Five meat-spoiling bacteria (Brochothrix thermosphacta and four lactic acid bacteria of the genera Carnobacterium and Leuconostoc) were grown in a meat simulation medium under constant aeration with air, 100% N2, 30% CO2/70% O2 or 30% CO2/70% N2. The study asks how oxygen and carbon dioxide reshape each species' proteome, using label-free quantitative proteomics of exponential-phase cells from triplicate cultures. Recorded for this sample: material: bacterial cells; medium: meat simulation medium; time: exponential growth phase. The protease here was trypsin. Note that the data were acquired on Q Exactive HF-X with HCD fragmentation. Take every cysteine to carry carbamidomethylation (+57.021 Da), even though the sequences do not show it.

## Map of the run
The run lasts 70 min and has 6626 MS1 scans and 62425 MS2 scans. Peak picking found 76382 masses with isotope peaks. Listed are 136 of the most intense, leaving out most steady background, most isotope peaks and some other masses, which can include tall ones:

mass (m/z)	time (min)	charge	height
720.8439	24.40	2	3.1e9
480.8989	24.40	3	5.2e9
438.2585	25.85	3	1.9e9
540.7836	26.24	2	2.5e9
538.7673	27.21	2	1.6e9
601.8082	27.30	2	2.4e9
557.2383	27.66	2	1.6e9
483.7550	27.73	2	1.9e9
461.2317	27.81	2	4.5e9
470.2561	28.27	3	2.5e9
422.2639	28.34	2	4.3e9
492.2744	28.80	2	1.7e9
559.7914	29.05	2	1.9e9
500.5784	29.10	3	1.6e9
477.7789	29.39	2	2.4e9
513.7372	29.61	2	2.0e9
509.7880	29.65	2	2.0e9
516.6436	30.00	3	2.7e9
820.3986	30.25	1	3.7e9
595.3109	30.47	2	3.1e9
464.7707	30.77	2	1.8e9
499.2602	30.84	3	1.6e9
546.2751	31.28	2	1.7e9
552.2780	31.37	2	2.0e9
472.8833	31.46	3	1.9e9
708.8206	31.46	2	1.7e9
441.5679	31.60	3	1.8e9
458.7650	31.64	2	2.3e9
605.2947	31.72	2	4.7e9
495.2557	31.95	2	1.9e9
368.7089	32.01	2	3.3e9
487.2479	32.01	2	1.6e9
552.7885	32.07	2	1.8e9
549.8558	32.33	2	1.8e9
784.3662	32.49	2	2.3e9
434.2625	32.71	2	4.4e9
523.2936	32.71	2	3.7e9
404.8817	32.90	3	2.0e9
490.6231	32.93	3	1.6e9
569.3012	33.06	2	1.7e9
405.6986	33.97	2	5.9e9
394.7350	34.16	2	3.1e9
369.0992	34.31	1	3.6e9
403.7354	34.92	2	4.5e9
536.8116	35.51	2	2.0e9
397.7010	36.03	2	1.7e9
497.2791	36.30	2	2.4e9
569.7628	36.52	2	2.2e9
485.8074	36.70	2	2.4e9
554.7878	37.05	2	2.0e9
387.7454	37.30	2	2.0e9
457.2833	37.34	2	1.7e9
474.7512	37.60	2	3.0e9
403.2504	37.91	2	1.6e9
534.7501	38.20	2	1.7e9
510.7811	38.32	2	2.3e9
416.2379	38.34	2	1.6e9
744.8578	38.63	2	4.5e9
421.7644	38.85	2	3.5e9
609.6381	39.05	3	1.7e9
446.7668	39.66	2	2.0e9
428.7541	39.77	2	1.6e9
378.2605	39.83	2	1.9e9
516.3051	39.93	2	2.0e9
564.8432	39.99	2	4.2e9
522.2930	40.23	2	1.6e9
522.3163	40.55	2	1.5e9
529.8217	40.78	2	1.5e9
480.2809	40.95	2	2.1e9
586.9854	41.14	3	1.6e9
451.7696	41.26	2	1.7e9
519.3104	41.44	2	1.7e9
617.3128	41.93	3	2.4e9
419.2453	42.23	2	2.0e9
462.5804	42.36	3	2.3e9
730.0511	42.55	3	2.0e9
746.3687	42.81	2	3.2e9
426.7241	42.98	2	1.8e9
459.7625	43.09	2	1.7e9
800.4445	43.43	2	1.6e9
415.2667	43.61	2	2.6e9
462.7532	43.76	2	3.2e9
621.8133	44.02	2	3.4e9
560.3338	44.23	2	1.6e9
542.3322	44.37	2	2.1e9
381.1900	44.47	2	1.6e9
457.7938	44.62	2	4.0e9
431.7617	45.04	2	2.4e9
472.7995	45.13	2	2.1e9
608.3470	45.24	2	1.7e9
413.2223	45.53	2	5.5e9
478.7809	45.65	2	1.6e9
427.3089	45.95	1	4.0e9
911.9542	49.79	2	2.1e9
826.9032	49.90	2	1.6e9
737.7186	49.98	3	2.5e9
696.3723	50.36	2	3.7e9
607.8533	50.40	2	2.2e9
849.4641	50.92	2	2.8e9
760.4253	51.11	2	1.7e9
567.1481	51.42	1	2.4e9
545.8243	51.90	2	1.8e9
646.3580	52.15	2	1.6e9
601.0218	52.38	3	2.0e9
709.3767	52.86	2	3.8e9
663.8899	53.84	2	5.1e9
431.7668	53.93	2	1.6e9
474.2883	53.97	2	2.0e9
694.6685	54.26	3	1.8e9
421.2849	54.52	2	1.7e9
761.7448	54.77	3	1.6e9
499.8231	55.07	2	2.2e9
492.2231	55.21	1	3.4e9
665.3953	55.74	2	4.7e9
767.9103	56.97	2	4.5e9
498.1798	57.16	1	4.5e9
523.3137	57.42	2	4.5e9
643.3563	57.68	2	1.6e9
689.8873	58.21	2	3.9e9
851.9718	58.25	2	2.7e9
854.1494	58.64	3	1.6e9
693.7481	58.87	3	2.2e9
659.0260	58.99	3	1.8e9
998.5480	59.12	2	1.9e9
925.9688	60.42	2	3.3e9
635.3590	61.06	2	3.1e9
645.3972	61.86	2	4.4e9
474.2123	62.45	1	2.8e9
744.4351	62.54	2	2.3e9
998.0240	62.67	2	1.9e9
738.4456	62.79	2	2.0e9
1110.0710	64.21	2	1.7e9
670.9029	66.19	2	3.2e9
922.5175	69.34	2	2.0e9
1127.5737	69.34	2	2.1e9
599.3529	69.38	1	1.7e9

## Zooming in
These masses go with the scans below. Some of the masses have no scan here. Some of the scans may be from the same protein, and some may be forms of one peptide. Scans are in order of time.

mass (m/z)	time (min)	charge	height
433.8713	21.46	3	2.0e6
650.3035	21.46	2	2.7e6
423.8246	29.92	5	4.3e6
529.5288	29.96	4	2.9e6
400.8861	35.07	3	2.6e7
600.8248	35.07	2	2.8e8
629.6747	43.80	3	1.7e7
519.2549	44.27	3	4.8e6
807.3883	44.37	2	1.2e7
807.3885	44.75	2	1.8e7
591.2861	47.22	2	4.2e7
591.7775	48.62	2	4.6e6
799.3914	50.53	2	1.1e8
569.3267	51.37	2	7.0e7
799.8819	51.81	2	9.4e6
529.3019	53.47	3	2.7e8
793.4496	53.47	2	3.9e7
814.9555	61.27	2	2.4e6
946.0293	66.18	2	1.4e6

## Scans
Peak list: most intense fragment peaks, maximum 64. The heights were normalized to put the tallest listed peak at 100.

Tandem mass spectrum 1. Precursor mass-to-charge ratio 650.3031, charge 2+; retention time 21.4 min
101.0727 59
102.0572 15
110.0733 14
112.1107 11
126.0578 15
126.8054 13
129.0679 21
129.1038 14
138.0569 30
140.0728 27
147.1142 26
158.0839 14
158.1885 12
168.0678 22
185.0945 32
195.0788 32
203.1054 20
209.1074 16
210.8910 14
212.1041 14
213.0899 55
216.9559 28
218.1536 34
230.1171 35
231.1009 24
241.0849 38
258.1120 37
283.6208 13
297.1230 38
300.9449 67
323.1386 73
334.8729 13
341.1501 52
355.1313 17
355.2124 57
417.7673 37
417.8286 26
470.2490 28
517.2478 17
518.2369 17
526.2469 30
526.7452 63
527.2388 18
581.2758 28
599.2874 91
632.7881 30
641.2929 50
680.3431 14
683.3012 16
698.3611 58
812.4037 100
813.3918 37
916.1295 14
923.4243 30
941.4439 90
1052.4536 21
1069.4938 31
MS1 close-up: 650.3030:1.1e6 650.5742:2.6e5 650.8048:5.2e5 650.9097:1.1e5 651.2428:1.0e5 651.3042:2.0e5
Assignments:
ion	m/z
y1 +K	147.11
y2 +A	218.15
y3 +H	355.21
y4 +D	470.25
y5 +E	599.29
y6 +V	698.36
y7 +N	812.40
y8 +E	941.44
y9 +Q	1069.49
b2 +ET	231.10
y1-H2O	129.10
y5-H2O	581.28
y6-H2O	680.34
y8-H2O	923.42
y9-H2O++	526.25
y9-NH3++	526.75
b2-H2O	213.09
b3-H2O	341.15
b6-H2O	683.30
a1	102.06
a2	203.11
parent-H2O++	641.29
internal HA	209.11
internal TQ-H2O	212.10
internal TQ	230.12
internal QE	258.11
imm. Q	101.07
imm. H	110.07
First choice: ETQENVEDHAK
Reliability: 99%

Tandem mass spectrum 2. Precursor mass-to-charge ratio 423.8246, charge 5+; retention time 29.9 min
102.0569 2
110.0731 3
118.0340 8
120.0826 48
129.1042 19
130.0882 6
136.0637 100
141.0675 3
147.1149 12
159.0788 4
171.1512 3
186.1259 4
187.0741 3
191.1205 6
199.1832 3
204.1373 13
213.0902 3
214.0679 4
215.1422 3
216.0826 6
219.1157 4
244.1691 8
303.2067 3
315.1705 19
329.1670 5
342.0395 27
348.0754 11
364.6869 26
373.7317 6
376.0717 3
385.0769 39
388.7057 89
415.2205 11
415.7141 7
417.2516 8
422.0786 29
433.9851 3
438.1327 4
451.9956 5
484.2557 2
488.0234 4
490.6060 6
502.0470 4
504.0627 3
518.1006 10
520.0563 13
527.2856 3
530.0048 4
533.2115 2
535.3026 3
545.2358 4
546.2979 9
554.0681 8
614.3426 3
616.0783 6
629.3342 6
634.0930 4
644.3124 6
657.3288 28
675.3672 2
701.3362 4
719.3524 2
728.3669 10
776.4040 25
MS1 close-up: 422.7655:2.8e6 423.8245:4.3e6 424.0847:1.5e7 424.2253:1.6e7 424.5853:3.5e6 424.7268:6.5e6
Assignments:
ion	m/z
y1 +K	147.11
y2 +P	244.17
y10++	614.34
y12+++ +LE	490.61
b2 +GE	187.07
b5 +QM[+15.9949]A	533.21
y1-H2O	129.10
y1-NH3	130.09
a2	159.08
imm. E	102.06
imm. H	110.07
First choice: GEQM[+15.9949]AILEHKPNHQLEPK
Reliability: 90%

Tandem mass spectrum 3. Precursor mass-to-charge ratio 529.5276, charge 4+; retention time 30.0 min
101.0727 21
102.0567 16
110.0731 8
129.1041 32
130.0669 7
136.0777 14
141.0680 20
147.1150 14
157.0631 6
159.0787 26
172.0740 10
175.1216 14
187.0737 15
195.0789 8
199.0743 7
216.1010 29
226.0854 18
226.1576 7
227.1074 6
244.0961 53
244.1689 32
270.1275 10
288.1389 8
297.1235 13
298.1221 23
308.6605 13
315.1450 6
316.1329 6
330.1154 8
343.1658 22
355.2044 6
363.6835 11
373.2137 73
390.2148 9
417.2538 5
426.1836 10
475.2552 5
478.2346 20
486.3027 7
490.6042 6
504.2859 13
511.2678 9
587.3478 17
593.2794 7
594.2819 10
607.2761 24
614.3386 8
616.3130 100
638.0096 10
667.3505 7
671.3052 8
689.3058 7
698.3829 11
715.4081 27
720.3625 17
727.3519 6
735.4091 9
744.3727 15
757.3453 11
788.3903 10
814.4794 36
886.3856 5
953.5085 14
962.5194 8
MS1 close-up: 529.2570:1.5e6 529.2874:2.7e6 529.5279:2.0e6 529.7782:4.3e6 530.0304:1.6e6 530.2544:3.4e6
The same neutral mass as scan 2, at another charge and at about the same time. Recurring here: scan 2's b2, y1, y2, y10++ and y12+++.
Assignments:
ion	m/z
y1 +K	147.12
y2 +P	244.17
y3 +E	373.21
y4 +L	486.30
y8	962.52
y10++ +HK	614.34
y12++ +LE	735.41
y12+++	490.60
b2 +GE	187.07
y1-H2O	129.10
y2-H2O	226.16
y3-H2O	355.20
b3-H2O	297.12
a2	159.08
imm. Q	101.07
imm. E	102.06
imm. H	110.07
First choice: GEQM[+15.9949]AILEHKPNHQLEPK
Reliability: 90%
Likely co-fragmented peptide: NEVQTIPEK [z=2] - b2 244.10, b3 343.17, y5 587.35, y6 715.41, y7 814.48

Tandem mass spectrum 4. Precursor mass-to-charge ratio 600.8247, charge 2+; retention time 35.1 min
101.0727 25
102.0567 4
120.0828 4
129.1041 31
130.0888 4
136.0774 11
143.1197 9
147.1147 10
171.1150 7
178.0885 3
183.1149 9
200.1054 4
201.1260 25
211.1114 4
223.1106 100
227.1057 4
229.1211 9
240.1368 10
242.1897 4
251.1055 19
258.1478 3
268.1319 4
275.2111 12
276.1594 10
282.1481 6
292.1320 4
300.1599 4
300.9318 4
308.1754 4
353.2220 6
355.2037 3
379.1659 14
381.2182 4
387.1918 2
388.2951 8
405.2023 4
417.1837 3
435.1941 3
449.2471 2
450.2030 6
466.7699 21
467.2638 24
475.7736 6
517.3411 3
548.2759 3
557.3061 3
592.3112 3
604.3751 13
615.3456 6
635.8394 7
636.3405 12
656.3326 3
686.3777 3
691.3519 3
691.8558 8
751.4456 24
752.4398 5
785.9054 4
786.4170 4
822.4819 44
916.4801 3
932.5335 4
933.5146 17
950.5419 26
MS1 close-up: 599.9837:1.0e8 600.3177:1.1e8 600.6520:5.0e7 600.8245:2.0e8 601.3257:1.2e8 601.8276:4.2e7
Assignments:
ion	m/z
y1 +K	147.11
y2 +K	275.21
y3 +I	388.30
y4 +E	517.34
y5 +S	604.38
y6 +F	751.45
y7 +A	822.48
y8 +Q	950.54
y8++	475.77
y9++ +Y	557.31
b2 +SY	251.11
b3 +Q	379.17
b4 +A	450.20
y1-H2O	129.10
y1-NH3	130.09
y8-H2O	932.53
y8-NH3	933.51
y8-H2O++	466.77
y8-NH3++	467.26
a2	223.11
parent-NH3++	592.31
internal QA	200.11
internal IK	242.19
internal YQ	292.13
internal AFSE	435.19
imm. Q	101.07
imm. E	102.06
imm. F	120.08
imm. Y	136.08
First choice: SYQAFSEIKK
Reliability: 99%
Likely co-fragmented peptide: EVAVEPEKTEAPIEKE [z=3] - b2 229.12, y2 276.16, b3 300.16, y3 405.20, y5 615.35, y6 686.38

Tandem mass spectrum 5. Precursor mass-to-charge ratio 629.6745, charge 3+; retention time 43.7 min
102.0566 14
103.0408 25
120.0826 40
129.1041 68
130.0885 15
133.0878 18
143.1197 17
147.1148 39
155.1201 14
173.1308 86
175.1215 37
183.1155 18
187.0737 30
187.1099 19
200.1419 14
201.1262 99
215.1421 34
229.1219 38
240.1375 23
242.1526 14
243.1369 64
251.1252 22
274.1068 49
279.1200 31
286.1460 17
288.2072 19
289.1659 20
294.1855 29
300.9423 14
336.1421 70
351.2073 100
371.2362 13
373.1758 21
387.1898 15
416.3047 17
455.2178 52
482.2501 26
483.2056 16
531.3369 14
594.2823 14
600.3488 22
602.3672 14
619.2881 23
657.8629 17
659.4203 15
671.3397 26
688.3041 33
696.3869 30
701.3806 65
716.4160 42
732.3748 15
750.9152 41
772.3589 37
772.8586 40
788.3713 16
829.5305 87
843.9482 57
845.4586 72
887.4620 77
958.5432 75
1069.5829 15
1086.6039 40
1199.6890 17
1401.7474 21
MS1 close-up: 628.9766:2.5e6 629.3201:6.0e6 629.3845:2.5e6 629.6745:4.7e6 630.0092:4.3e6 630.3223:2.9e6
Assignments:
ion	m/z
y1 +R	175.12
y3 +LK	416.30
y4 +D	531.34
y5 +A	602.37
y6 +N	716.42
y7 +E	845.46
y8 +L	958.54
y9 +Q	1086.60
y10 +L	1199.69
y10++	600.35
y11++ +D	657.86
y12 +S	1401.75
y12++	701.38
y13++ +V	750.92
y15++ +GE	843.95
y16++ +S	887.46
b2 +LS	201.13
b4 +GE	387.19
y3-NH3++	200.14
y9-NH3	1069.58
b2-H2O	183.12
b3-H2O	240.14
a2	173.13
internal GE	187.07
internal VS	187.11
internal LE-CO	215.14
internal EV	229.12
internal LQ	242.15
internal LE	243.14
internal SGE	274.11
internal GEV	286.15
internal SGEV	373.18
imm. E	102.06
First choice: LSGEVSDLQLENADLKR
Reliability: 99%

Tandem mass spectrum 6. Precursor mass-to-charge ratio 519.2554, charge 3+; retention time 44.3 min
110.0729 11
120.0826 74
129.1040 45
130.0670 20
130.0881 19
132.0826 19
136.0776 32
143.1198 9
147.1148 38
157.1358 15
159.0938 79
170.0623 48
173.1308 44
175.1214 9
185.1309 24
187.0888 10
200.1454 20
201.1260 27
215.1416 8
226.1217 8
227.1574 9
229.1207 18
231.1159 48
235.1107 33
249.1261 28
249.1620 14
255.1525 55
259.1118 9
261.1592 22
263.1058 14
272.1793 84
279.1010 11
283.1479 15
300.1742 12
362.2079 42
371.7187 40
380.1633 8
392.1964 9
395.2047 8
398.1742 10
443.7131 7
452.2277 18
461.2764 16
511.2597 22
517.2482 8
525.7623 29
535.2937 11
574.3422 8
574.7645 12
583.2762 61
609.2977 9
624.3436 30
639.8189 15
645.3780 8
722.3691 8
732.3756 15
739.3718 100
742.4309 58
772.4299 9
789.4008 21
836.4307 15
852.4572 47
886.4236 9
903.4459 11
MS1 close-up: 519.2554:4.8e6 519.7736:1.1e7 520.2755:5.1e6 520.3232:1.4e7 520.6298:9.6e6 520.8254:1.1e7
Assignments:
ion	m/z
y1 +K	147.11
y3 +NM	392.20
y6 +PDK	732.38
y7 +G	789.40
y7++	395.20
y8 +N	903.45
y8++	452.23
y9++ +F	525.76
y10++ +D	583.28
y11++ +I	639.82
y1-H2O	129.10
y1-NH3	130.09
y8-NH3	886.42
y8-NH3++	443.71
y9-NH3++	517.25
y10-NH3++	574.76
b2-H2O	259.11
a2	249.13
a3	362.21
imm. F	120.08
First choice: EFIDFNGPDKNMK as its M+1 isotope
Reliability: 99%

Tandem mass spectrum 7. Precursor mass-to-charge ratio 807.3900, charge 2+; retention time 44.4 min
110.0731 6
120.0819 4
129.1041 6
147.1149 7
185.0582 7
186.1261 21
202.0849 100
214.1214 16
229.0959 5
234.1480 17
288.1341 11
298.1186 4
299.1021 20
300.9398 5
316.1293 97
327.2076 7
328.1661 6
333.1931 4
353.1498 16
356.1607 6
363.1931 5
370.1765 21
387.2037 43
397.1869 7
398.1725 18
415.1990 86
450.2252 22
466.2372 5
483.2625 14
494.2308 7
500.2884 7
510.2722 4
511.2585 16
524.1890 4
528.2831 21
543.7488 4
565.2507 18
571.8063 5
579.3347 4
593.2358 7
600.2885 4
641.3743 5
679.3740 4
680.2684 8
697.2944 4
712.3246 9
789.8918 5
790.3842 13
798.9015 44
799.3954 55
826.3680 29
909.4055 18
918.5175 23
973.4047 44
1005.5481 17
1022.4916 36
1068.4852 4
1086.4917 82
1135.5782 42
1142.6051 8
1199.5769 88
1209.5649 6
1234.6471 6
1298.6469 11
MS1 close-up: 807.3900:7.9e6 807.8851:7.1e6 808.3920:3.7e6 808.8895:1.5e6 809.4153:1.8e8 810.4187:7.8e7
Assignments:
ion	m/z
y1 +K	147.11
y2 +S	234.15
y3 +E	363.19
y4 +S	450.23
y5 +D	565.25
y6 +F	712.32
y7 +N	826.37
y8 +M[+15.9949]	973.40
y9 +I	1086.49
y9++	543.75
y10 +I	1199.58
y10++	600.29
y11 +V	1298.65
b2 +SN	202.08
b3 +N	316.13
b4 +V	415.20
b5 +I	528.28
b6 +I	641.37
y1-H2O	129.10
y8-CH4SO	909.41
y9-CH4SO	1022.49
y9-H2O	1068.49
y10-CH4SO	1135.58
y11-CH4SO	1234.65
b2-NH3	185.06
b3-H2O	298.12
b3-NH3	299.10
b4-H2O	397.19
b4-NH3	398.17
b5-H2O	510.27
b5-NH3	511.26
a3	288.13
a4	387.20
a5	500.29
internal NV-CO	186.13
internal NV	214.12
internal NN	229.10
internal NVI	327.21
internal NNV	328.17
internal M[+15.9949]NFD	524.19
imm. F	120.08
First choice: SNNVIIM[+15.9949]NFDSESK
Reliability: 99%

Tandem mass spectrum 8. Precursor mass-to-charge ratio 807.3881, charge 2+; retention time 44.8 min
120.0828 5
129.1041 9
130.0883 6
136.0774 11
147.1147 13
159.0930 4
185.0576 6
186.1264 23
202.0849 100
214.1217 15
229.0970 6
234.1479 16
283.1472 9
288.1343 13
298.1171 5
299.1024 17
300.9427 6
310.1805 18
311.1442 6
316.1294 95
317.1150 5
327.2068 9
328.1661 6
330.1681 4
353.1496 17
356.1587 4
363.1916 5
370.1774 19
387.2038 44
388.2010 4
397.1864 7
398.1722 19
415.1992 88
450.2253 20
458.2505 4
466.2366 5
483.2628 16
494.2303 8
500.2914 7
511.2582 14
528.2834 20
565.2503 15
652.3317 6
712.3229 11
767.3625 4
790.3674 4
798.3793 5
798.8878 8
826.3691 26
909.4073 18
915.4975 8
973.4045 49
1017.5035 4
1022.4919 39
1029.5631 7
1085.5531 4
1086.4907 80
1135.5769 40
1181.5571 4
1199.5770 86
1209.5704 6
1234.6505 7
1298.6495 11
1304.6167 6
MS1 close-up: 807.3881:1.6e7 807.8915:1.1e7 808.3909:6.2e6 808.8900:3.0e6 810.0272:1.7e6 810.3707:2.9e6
Same precursor as scan 7 and at about the same time. The peaks in common include that scan's y4, y5, y6, y7, y8, y9, y10 and y11.
Assignments:
ion	m/z
y1 +K	147.11
y2 +S	234.15
y3 +E	363.19
y4 +S	450.23
y5 +D	565.25
y6 +F	712.32
y7 +N	826.37
y8 +M[+15.9949]	973.40
y9 +I	1086.49
y10 +I	1199.58
y11 +V	1298.65
b2 +SN	202.08
b3 +N	316.13
b4 +V	415.20
b5 +I	528.28
y1-H2O	129.10
y1-NH3	130.09
y8-CH4SO	909.41
y9-CH4SO	1022.49
y10-CH4SO	1135.58
y10-H2O	1181.56
y11-CH4SO	1234.65
b2-NH3	185.06
b3-H2O	298.12
b3-NH3	299.10
b4-H2O	397.19
b4-NH3	398.17
b5-NH3	511.26
a3	288.13
a4	387.20
a5	500.29
parent-H2O++	798.38
internal NV-CO	186.13
internal NV	214.12
internal NN	229.10
internal NVI	327.21
internal NNV	328.17
imm. F	120.08
parent-H2O++ iso1	798.89
First choice: SNNVIIM[+15.9949]NFDSESK
Reliability: 99%

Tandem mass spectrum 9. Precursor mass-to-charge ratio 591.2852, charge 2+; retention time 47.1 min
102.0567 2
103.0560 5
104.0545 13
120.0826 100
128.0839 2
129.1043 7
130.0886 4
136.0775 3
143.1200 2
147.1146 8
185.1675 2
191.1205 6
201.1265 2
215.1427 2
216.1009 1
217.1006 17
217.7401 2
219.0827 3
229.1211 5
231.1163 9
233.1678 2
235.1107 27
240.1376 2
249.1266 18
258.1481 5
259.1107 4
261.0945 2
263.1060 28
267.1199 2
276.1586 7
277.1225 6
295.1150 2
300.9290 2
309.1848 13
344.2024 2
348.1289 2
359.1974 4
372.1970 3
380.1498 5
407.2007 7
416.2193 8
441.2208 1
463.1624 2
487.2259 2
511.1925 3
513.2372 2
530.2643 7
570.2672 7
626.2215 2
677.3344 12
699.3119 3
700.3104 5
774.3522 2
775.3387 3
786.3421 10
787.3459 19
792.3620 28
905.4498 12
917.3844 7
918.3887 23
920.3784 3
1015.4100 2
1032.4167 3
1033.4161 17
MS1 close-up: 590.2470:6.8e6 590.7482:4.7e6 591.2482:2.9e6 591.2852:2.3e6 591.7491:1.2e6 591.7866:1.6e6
Assignments:
ion	m/z
y1 +K	147.11
y3 +PD	359.20
y4 +G	416.22
y5 +N	530.26
y6 +F	677.33
y7 +D	792.36
y8 +I	905.45
b2 +EF	277.12
y1-H2O	129.10
y1-NH3	130.09
y5-NH3	513.24
y7-H2O	774.35
y7-NH3	775.34
b2-H2O	259.11
b3-H2O	372.20
b4-H2O	487.23
a1	102.06
a2	249.13
internal ID-CO	201.13
internal ID	229.12
imm. F	120.08
First choice: EFIDFNGPDK
Reliability: 99%
Likely co-fragmented peptide: FDMSEYMEK [z=2] - b2 263.11, y2 276.16, y3 407.20, y4 570.27, y5 699.31, y6 786.34, y7 917.38, y8 1032.42

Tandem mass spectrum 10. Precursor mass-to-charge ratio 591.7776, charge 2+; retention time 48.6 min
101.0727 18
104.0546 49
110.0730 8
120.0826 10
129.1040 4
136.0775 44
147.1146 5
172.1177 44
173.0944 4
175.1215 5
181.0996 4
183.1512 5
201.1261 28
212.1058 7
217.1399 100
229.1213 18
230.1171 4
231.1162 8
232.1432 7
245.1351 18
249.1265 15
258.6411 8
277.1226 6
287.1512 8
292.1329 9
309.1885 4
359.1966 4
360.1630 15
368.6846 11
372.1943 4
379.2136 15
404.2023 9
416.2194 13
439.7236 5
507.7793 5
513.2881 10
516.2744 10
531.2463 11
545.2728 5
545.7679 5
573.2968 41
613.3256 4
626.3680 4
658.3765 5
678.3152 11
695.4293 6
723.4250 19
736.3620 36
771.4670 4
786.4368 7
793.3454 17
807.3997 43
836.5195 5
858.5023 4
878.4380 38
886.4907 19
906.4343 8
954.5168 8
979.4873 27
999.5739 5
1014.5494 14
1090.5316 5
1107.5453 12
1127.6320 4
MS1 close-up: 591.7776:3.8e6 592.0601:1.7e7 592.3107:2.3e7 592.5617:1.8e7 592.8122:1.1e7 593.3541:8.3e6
Compared with scan 9, this peptide measures about 0.98 Da heavier. Shared peaks include that scan's b2, y1, y3 and y4. Shifted by that mass: that scan's y5 to 531.25, y6 to 678.32, y7 to 793.35, y8 to 906.43.
Assignments:
ion	m/z
y1 +K	147.11
y3 +PD	359.20
y4 +G	416.22
y5 +N[+0.9840]	531.25
y6 +F	678.32
y7 +D	793.35
y8 +I	906.43
b2 +EF	277.12
y1-H2O	129.10
b3-H2O	372.19
a2	249.13
imm. F	120.08
First choice: EFIDFN[+0.9840]GPDK
Reliability: 90%

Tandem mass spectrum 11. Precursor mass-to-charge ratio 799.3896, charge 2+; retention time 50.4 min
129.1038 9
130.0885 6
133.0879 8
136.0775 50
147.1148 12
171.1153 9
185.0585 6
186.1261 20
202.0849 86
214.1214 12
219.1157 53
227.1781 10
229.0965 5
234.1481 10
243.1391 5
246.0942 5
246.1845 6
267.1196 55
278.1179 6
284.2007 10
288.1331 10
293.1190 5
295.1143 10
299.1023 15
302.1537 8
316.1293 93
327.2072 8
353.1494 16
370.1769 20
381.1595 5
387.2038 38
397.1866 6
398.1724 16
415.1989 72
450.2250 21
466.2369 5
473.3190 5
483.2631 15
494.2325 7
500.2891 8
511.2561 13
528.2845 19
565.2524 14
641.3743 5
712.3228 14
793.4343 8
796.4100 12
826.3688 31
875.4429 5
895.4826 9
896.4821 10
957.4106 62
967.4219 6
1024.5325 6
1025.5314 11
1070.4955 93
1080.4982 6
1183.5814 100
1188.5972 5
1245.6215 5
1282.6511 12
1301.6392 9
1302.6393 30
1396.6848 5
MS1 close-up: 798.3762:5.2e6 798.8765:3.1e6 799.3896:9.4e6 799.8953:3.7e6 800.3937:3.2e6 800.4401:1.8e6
Against scan 8, this peptide measures about 16.00 Da lighter. Shared peaks include that scan's b4, b5, y1, y2, y4, y5, y6 and y7. Moved by the same mass: scan 8's y8 to 957.41, y9 to 1070.50, y10 to 1183.58, y11 to 1282.65.
Assignments:
ion	m/z
y1 +K	147.11
y2 +S	234.15
y4 +SE	450.23
y5 +D	565.25
y6 +F	712.32
y7 +N	826.37
y8 +M	957.41
y9 +I	1070.50
y10 +I	1183.58
y11 +V	1282.65
y12 +N	1396.68
b2 +SN	202.08
b3 +N	316.13
b4 +V	415.20
b5 +I	528.28
b6 +I	641.37
y1-H2O	129.10
y1-NH3	130.09
b2-NH3	185.06
b3-NH3	299.10
b4-H2O	397.19
b4-NH3	398.17
b5-NH3	511.26
a3	288.13
a4	387.20
a5	500.29
internal NV-CO	186.13
internal NV	214.12
internal II	227.18
internal NN	229.10
internal MN	246.09
internal NVI	327.21
First choice: SNNVIIMNFDSESK
Reliability: 99%
Likely co-fragmented peptide: YMGGYEVCYNLVK [z=2] - y2 246.18, b2 295.11, y6 796.41, y7 895.48, y8 1024.53, y11 1301.64

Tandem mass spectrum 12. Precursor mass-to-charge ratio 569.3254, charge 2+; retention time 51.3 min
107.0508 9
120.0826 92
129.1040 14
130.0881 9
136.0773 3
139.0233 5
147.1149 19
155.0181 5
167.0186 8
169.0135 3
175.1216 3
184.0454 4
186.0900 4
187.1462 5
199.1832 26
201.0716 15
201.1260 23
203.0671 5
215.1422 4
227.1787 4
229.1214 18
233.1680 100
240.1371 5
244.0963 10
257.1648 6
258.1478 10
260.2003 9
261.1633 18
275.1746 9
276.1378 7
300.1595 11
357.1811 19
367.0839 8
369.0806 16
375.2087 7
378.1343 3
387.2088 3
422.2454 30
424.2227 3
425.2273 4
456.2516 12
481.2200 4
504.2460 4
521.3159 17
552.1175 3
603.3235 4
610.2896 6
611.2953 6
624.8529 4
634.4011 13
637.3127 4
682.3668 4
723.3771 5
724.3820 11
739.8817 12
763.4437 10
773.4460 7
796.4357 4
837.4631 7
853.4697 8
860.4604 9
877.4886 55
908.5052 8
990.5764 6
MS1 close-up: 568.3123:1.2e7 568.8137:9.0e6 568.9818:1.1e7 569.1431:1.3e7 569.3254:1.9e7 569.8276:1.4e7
Assignments:
ion	m/z
y1 +K	147.11
y2 +Q	275.17
y3 +F	422.25
y4 +V	521.32
y5 +L	634.40
y6 +E	763.44
y7 +N	877.49
y8 +I	990.58
b2 +FI	261.16
b3 +N	375.21
y1-H2O	129.10
y1-NH3	130.09
y2-H2O	257.16
y2-NH3	258.15
y7-NH3	860.46
a2	233.17
internal NE	244.10
internal FQ	276.14
internal INE	357.18
internal NELV	456.25
imm. F	120.08
First choice: FINELVFQK
Reliability: 99%
Likely co-fragmented peptide: DLALLADGGYK [z=2] - b2 229.12, b3 300.16, y4 424.22, y6 610.29, y7 723.38

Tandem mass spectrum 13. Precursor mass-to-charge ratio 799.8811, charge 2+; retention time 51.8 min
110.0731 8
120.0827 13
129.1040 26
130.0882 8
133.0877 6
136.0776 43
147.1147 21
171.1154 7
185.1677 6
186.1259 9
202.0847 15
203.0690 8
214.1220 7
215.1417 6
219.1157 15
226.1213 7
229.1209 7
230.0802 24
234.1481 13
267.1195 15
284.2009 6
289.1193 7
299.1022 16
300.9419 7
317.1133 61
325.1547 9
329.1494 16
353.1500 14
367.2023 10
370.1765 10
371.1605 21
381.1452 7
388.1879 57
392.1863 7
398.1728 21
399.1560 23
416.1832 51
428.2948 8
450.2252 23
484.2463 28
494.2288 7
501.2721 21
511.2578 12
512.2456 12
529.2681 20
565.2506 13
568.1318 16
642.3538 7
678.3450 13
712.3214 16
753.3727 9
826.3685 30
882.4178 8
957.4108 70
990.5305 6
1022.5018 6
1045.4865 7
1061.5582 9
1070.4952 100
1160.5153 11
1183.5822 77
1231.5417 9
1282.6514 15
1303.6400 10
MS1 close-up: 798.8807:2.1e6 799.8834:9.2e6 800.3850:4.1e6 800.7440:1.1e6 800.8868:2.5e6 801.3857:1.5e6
Compared with scan 11, this peptide measures about 0.98 Da heavier. Shared peaks include that scan's y4, y5, y6, y7, y8, y9, y10 and y11. Moved by the same mass: that scan's b2 to 203.07, b3 to 317.11, b4 to 416.18, b5 to 529.27, b6 to 642.35.
Assignments:
ion	m/z
y1 +K	147.11
y2 +S	234.15
y4 +SE	450.23
y5 +D	565.25
y6 +F	712.32
y7 +N	826.37
y8 +M	957.41
y9 +I	1070.50
y10 +I	1183.58
y11 +V	1282.65
b2 +SN[+0.9840]	203.07
b3 +N	317.11
b4 +V	416.18
b5 +I	529.27
b6 +I	642.35
y1-H2O	129.10
y1-NH3	130.09
b3-H2O	299.10
b4-H2O	398.17
b4-NH3	399.16
b5-H2O	511.26
b5-NH3	512.25
a3	289.12
a4	388.19
a5	501.27
internal NV-CO	186.13
internal N[+0.9840]N-CO	202.08
internal NV	214.12
internal N[+0.9840]N	230.08
internal N[+0.9840]NV	329.15
imm. F	120.08
First choice: SN[+0.9840]NVIIMNFDSESK
Reliability: 80%
Competing matches: SNN[+0.9840]VIIMNFDSESK, probability 20%
Localization is not certain.

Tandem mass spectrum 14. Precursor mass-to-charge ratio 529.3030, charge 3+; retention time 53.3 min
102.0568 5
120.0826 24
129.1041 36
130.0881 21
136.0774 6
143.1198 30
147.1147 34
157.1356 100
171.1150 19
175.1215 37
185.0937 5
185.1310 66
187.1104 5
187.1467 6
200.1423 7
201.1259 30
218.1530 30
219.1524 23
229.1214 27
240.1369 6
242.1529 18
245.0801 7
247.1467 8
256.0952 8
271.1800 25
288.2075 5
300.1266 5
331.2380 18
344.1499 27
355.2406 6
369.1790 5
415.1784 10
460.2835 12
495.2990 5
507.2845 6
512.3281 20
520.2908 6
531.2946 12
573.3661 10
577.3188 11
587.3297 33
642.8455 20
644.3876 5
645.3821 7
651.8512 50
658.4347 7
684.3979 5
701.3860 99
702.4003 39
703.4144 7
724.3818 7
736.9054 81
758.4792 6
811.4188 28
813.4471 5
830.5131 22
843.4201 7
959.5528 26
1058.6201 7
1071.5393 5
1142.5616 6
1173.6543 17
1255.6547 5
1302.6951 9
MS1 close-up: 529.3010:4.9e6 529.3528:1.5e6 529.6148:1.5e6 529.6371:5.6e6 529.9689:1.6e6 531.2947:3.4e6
Assignments:
ion	m/z
y1 +K	147.11
y2 +A	218.15
y3 +L	331.24
y4 +E	460.28
y5 +I	573.37
y7 +KE	830.51
y8 +E	959.55
y9 +V	1058.62
y10 +D	1173.65
y10++	587.33
y11 +E	1302.70
y11++	651.85
y12++ +V	701.39
y13++ +A	736.91
b2 +LA	185.13
b11	1255.65
y1-H2O	129.10
y1-NH3	130.09
y2-H2O	200.14
y2-NH3	201.13
y6-H2O	684.40
y11-H2O++	642.85
a2	157.14
internal AV-CO	143.12
internal AV	171.12
internal VE	229.12
internal ED	245.08
internal VED	344.15
imm. E	102.06
First choice: LAVEDVEKEIELAK
Reliability: 99%
Likely co-fragmented peptide: VFSFGPTFR [z=2] - y1 175.12, b2 247.15, y4 520.29, y5 577.32, y6 724.38, y7 811.42

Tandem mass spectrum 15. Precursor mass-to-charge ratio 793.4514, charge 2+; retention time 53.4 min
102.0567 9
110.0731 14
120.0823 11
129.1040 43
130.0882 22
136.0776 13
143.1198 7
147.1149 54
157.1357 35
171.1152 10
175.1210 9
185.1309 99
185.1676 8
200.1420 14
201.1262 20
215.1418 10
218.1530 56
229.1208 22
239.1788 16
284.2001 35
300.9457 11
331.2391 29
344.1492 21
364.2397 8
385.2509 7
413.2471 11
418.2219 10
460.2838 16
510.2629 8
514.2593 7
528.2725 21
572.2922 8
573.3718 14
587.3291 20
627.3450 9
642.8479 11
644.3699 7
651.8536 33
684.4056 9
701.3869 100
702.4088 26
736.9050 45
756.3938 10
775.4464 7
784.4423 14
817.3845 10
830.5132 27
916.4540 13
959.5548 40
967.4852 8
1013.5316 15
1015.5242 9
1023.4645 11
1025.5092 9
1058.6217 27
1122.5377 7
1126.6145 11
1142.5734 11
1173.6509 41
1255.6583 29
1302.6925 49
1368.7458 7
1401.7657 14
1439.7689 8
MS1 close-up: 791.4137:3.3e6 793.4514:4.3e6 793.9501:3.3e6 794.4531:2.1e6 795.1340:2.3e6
The same neutral mass as scan 14, at another charge and at about the same time. Recurring here: that scan's y8, y9, y10, y10++, y11, y11++, y12++ and y13++.
Assignments:
ion	m/z
y1 +K	147.11
y2 +A	218.15
y3 +L	331.24
y4 +E	460.28
y5 +I	573.37
y6 +E	702.41
y7 +K	830.51
y8 +E	959.55
y9 +V	1058.62
y10 +D	1173.65
y10++	587.33
y11 +E	1302.69
y11++	651.85
y12 +V	1401.77
y12++	701.39
y13++ +A	736.91
b2 +LA	185.13
b3 +V	284.20
b4 +E	413.25
b5 +D	528.27
b6 +V	627.35
b7 +E	756.39
b9 +KE	1013.53
b10 +I	1126.61
b11 +E	1255.66
b12 +L	1368.75
b13 +A	1439.77
y1-H2O	129.10
y1-NH3	130.09
y2-H2O	200.14
y2-NH3	201.13
y6-H2O	684.41
y11-H2O++	642.85
b5-H2O	510.26
a2	157.14
a4	385.25
parent-H2O++	784.44
internal AV-CO	143.12
internal AV	171.12
internal VE	229.12
internal VED	344.15
imm. E	102.06
First choice: LAVEDVEKEIELAK
Reliability: 99%

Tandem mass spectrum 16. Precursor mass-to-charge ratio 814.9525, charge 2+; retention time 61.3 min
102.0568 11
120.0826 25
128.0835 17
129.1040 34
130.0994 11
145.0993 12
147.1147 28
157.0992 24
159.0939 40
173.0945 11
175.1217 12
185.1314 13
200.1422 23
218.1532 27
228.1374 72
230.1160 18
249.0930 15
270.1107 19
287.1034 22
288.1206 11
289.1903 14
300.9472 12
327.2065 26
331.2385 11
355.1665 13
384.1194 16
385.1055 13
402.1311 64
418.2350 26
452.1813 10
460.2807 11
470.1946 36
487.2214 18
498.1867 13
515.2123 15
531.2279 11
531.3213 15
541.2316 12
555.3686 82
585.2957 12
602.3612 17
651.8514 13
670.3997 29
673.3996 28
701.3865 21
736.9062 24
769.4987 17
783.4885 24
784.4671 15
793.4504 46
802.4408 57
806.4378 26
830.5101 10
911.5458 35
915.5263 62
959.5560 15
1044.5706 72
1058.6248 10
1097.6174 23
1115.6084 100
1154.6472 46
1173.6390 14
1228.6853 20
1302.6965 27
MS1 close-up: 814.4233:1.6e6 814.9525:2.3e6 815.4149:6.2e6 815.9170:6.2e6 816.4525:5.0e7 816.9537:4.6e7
Relative to scan 15, the neutral mass is about 43.00 Da heavier. The peaks in common include scan 15's y4, y7, y8, y9, y11, y11++, y12++ and y13++. Shifted by that mass: scan 15's b2 to 228.14, b3 to 327.21.
Assignments:
ion	m/z
y1 +K	147.11
y2 +A	218.15
y3 +L	331.24
y4 +E	460.28
y7 +KEI	830.51
y8 +E	959.56
y9 +V	1058.62
y11 +ED	1302.70
y11++	651.85
y12++ +V	701.39
y13++ +A	736.91
b1 +[+43.0058]-L	157.10
b2 +A	228.14
b3 +V	327.21
a1	129.10
a2	200.14
parent-NH3++	806.44
imm. E	102.06
First choice: [+43.0058]-LAVEDVEKEIELAK
Reliability: 85%

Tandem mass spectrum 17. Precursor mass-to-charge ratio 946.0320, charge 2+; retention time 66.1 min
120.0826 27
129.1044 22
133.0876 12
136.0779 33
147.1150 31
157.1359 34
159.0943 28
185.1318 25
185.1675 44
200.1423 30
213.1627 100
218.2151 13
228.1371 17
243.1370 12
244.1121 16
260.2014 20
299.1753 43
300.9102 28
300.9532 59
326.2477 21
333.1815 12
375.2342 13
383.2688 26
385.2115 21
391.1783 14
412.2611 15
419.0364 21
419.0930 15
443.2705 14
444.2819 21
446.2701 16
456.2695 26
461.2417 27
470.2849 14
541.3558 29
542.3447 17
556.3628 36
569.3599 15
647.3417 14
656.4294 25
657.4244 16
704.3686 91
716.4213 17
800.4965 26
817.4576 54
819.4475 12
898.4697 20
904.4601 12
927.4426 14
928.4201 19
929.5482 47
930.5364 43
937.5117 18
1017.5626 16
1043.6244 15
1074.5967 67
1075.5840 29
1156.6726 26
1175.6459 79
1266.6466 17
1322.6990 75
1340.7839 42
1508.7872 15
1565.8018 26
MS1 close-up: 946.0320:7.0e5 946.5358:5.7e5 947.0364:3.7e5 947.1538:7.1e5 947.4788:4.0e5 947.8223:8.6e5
Assignments:
ion	m/z
y1 +K	147.12
y3 +DA	333.18
y4 +Q	461.24
y6 +SV	647.34
y7 +G	704.37
y9 +LI	930.54
y10 +S	1017.56
y12 +TG	1175.65
y13 +F	1322.70
y14 +W	1508.79
y15 +G	1565.80
b2 +VL	213.16
b3 +L	326.25
b4 +G	383.27
b5 +W	569.36
b6 +F	716.42
b7 +T	817.46
b10 +GSL	1074.60
y1-H2O	129.10
y2-H2O	200.14
a2	185.17
a5	541.36
parent-NH3++	937.51
internal VQ	228.14
internal GW	244.11
internal GWF	391.18
internal LLGW	470.28
imm. F	120.08
imm. W	159.09
First choice: VLLGWFTGSLIGSVQDAK
Reliability: 99%

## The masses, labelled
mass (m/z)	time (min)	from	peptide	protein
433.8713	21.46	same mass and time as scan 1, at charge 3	ETQENVEDHAK	DUF1269 domain-containing protein (A0AAW9K2E5)
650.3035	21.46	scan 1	ETQENVEDHAK	DUF1269 domain-containing protein (A0AAW9K2E5)
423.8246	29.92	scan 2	GEQM[+15.9949]AILEHKPNHQLEPK	DUF1269 domain-containing protein (A0AAW9K2E5)
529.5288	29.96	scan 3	GEQM[+15.9949]AILEHKPNHQLEPK	DUF1269 domain-containing protein (A0AAW9K2E5)
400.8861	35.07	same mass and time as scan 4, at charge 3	SYQAFSEIKK	DUF1269 domain-containing protein (A0AAW9K2E5)
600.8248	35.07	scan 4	SYQAFSEIKK	DUF1269 domain-containing protein (A0AAW9K2E5)
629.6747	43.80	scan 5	LSGEVSDLQLENADLKR	Uncharacterized protein (Q84EC4)
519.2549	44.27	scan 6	EFIDFNGPDKNMK as its M+1 isotope	DUF1269 domain-containing protein (A0AAW9K2E5)
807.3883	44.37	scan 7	SNNVIIM[+15.9949]NFDSESK	DUF1269 domain-containing protein (A0AAW9K2E5)
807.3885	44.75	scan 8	SNNVIIM[+15.9949]NFDSESK	DUF1269 domain-containing protein (A0AAW9K2E5)
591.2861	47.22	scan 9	EFIDFNGPDK	DUF1269 domain-containing protein (A0AAW9K2E5)
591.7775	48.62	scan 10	EFIDFN[+0.9840]GPDK	DUF1269 domain-containing protein (A0AAW9K2E5)
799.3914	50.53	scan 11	SNNVIIMNFDSESK	DUF1269 domain-containing protein (A0AAW9K2E5)
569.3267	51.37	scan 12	FINELVFQK	DUF1269 domain-containing protein (A0AAW9K2E5)
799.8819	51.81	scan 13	SN[+0.9840]NVIIMNFDSESK (site uncertain)	DUF1269 domain-containing protein (A0AAW9K2E5)
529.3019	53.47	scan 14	LAVEDVEKEIELAK	DUF1269 domain-containing protein (A0AAW9K2E5)
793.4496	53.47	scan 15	LAVEDVEKEIELAK	DUF1269 domain-containing protein (A0AAW9K2E5)
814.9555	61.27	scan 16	[+43.0058]-LAVEDVEKEIELAK	DUF1269 domain-containing protein (A0AAW9K2E5)
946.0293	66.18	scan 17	VLLGWFTGSLIGSVQDAK	DUF1269 domain-containing protein (A0AAW9K2E5)

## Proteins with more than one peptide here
- Scans 1, 2, 3, 4, 6, 7, 8, 9, 10, 11, 12, 13, 14, 15, 16 and 17: 9 peptides of DUF1269 domain-containing protein (RAK27_15400, A0AAW9K2E5). These scans cover residues 2-25, 34-64, 81-98, 132-140 and 148-172 of its 179 residues.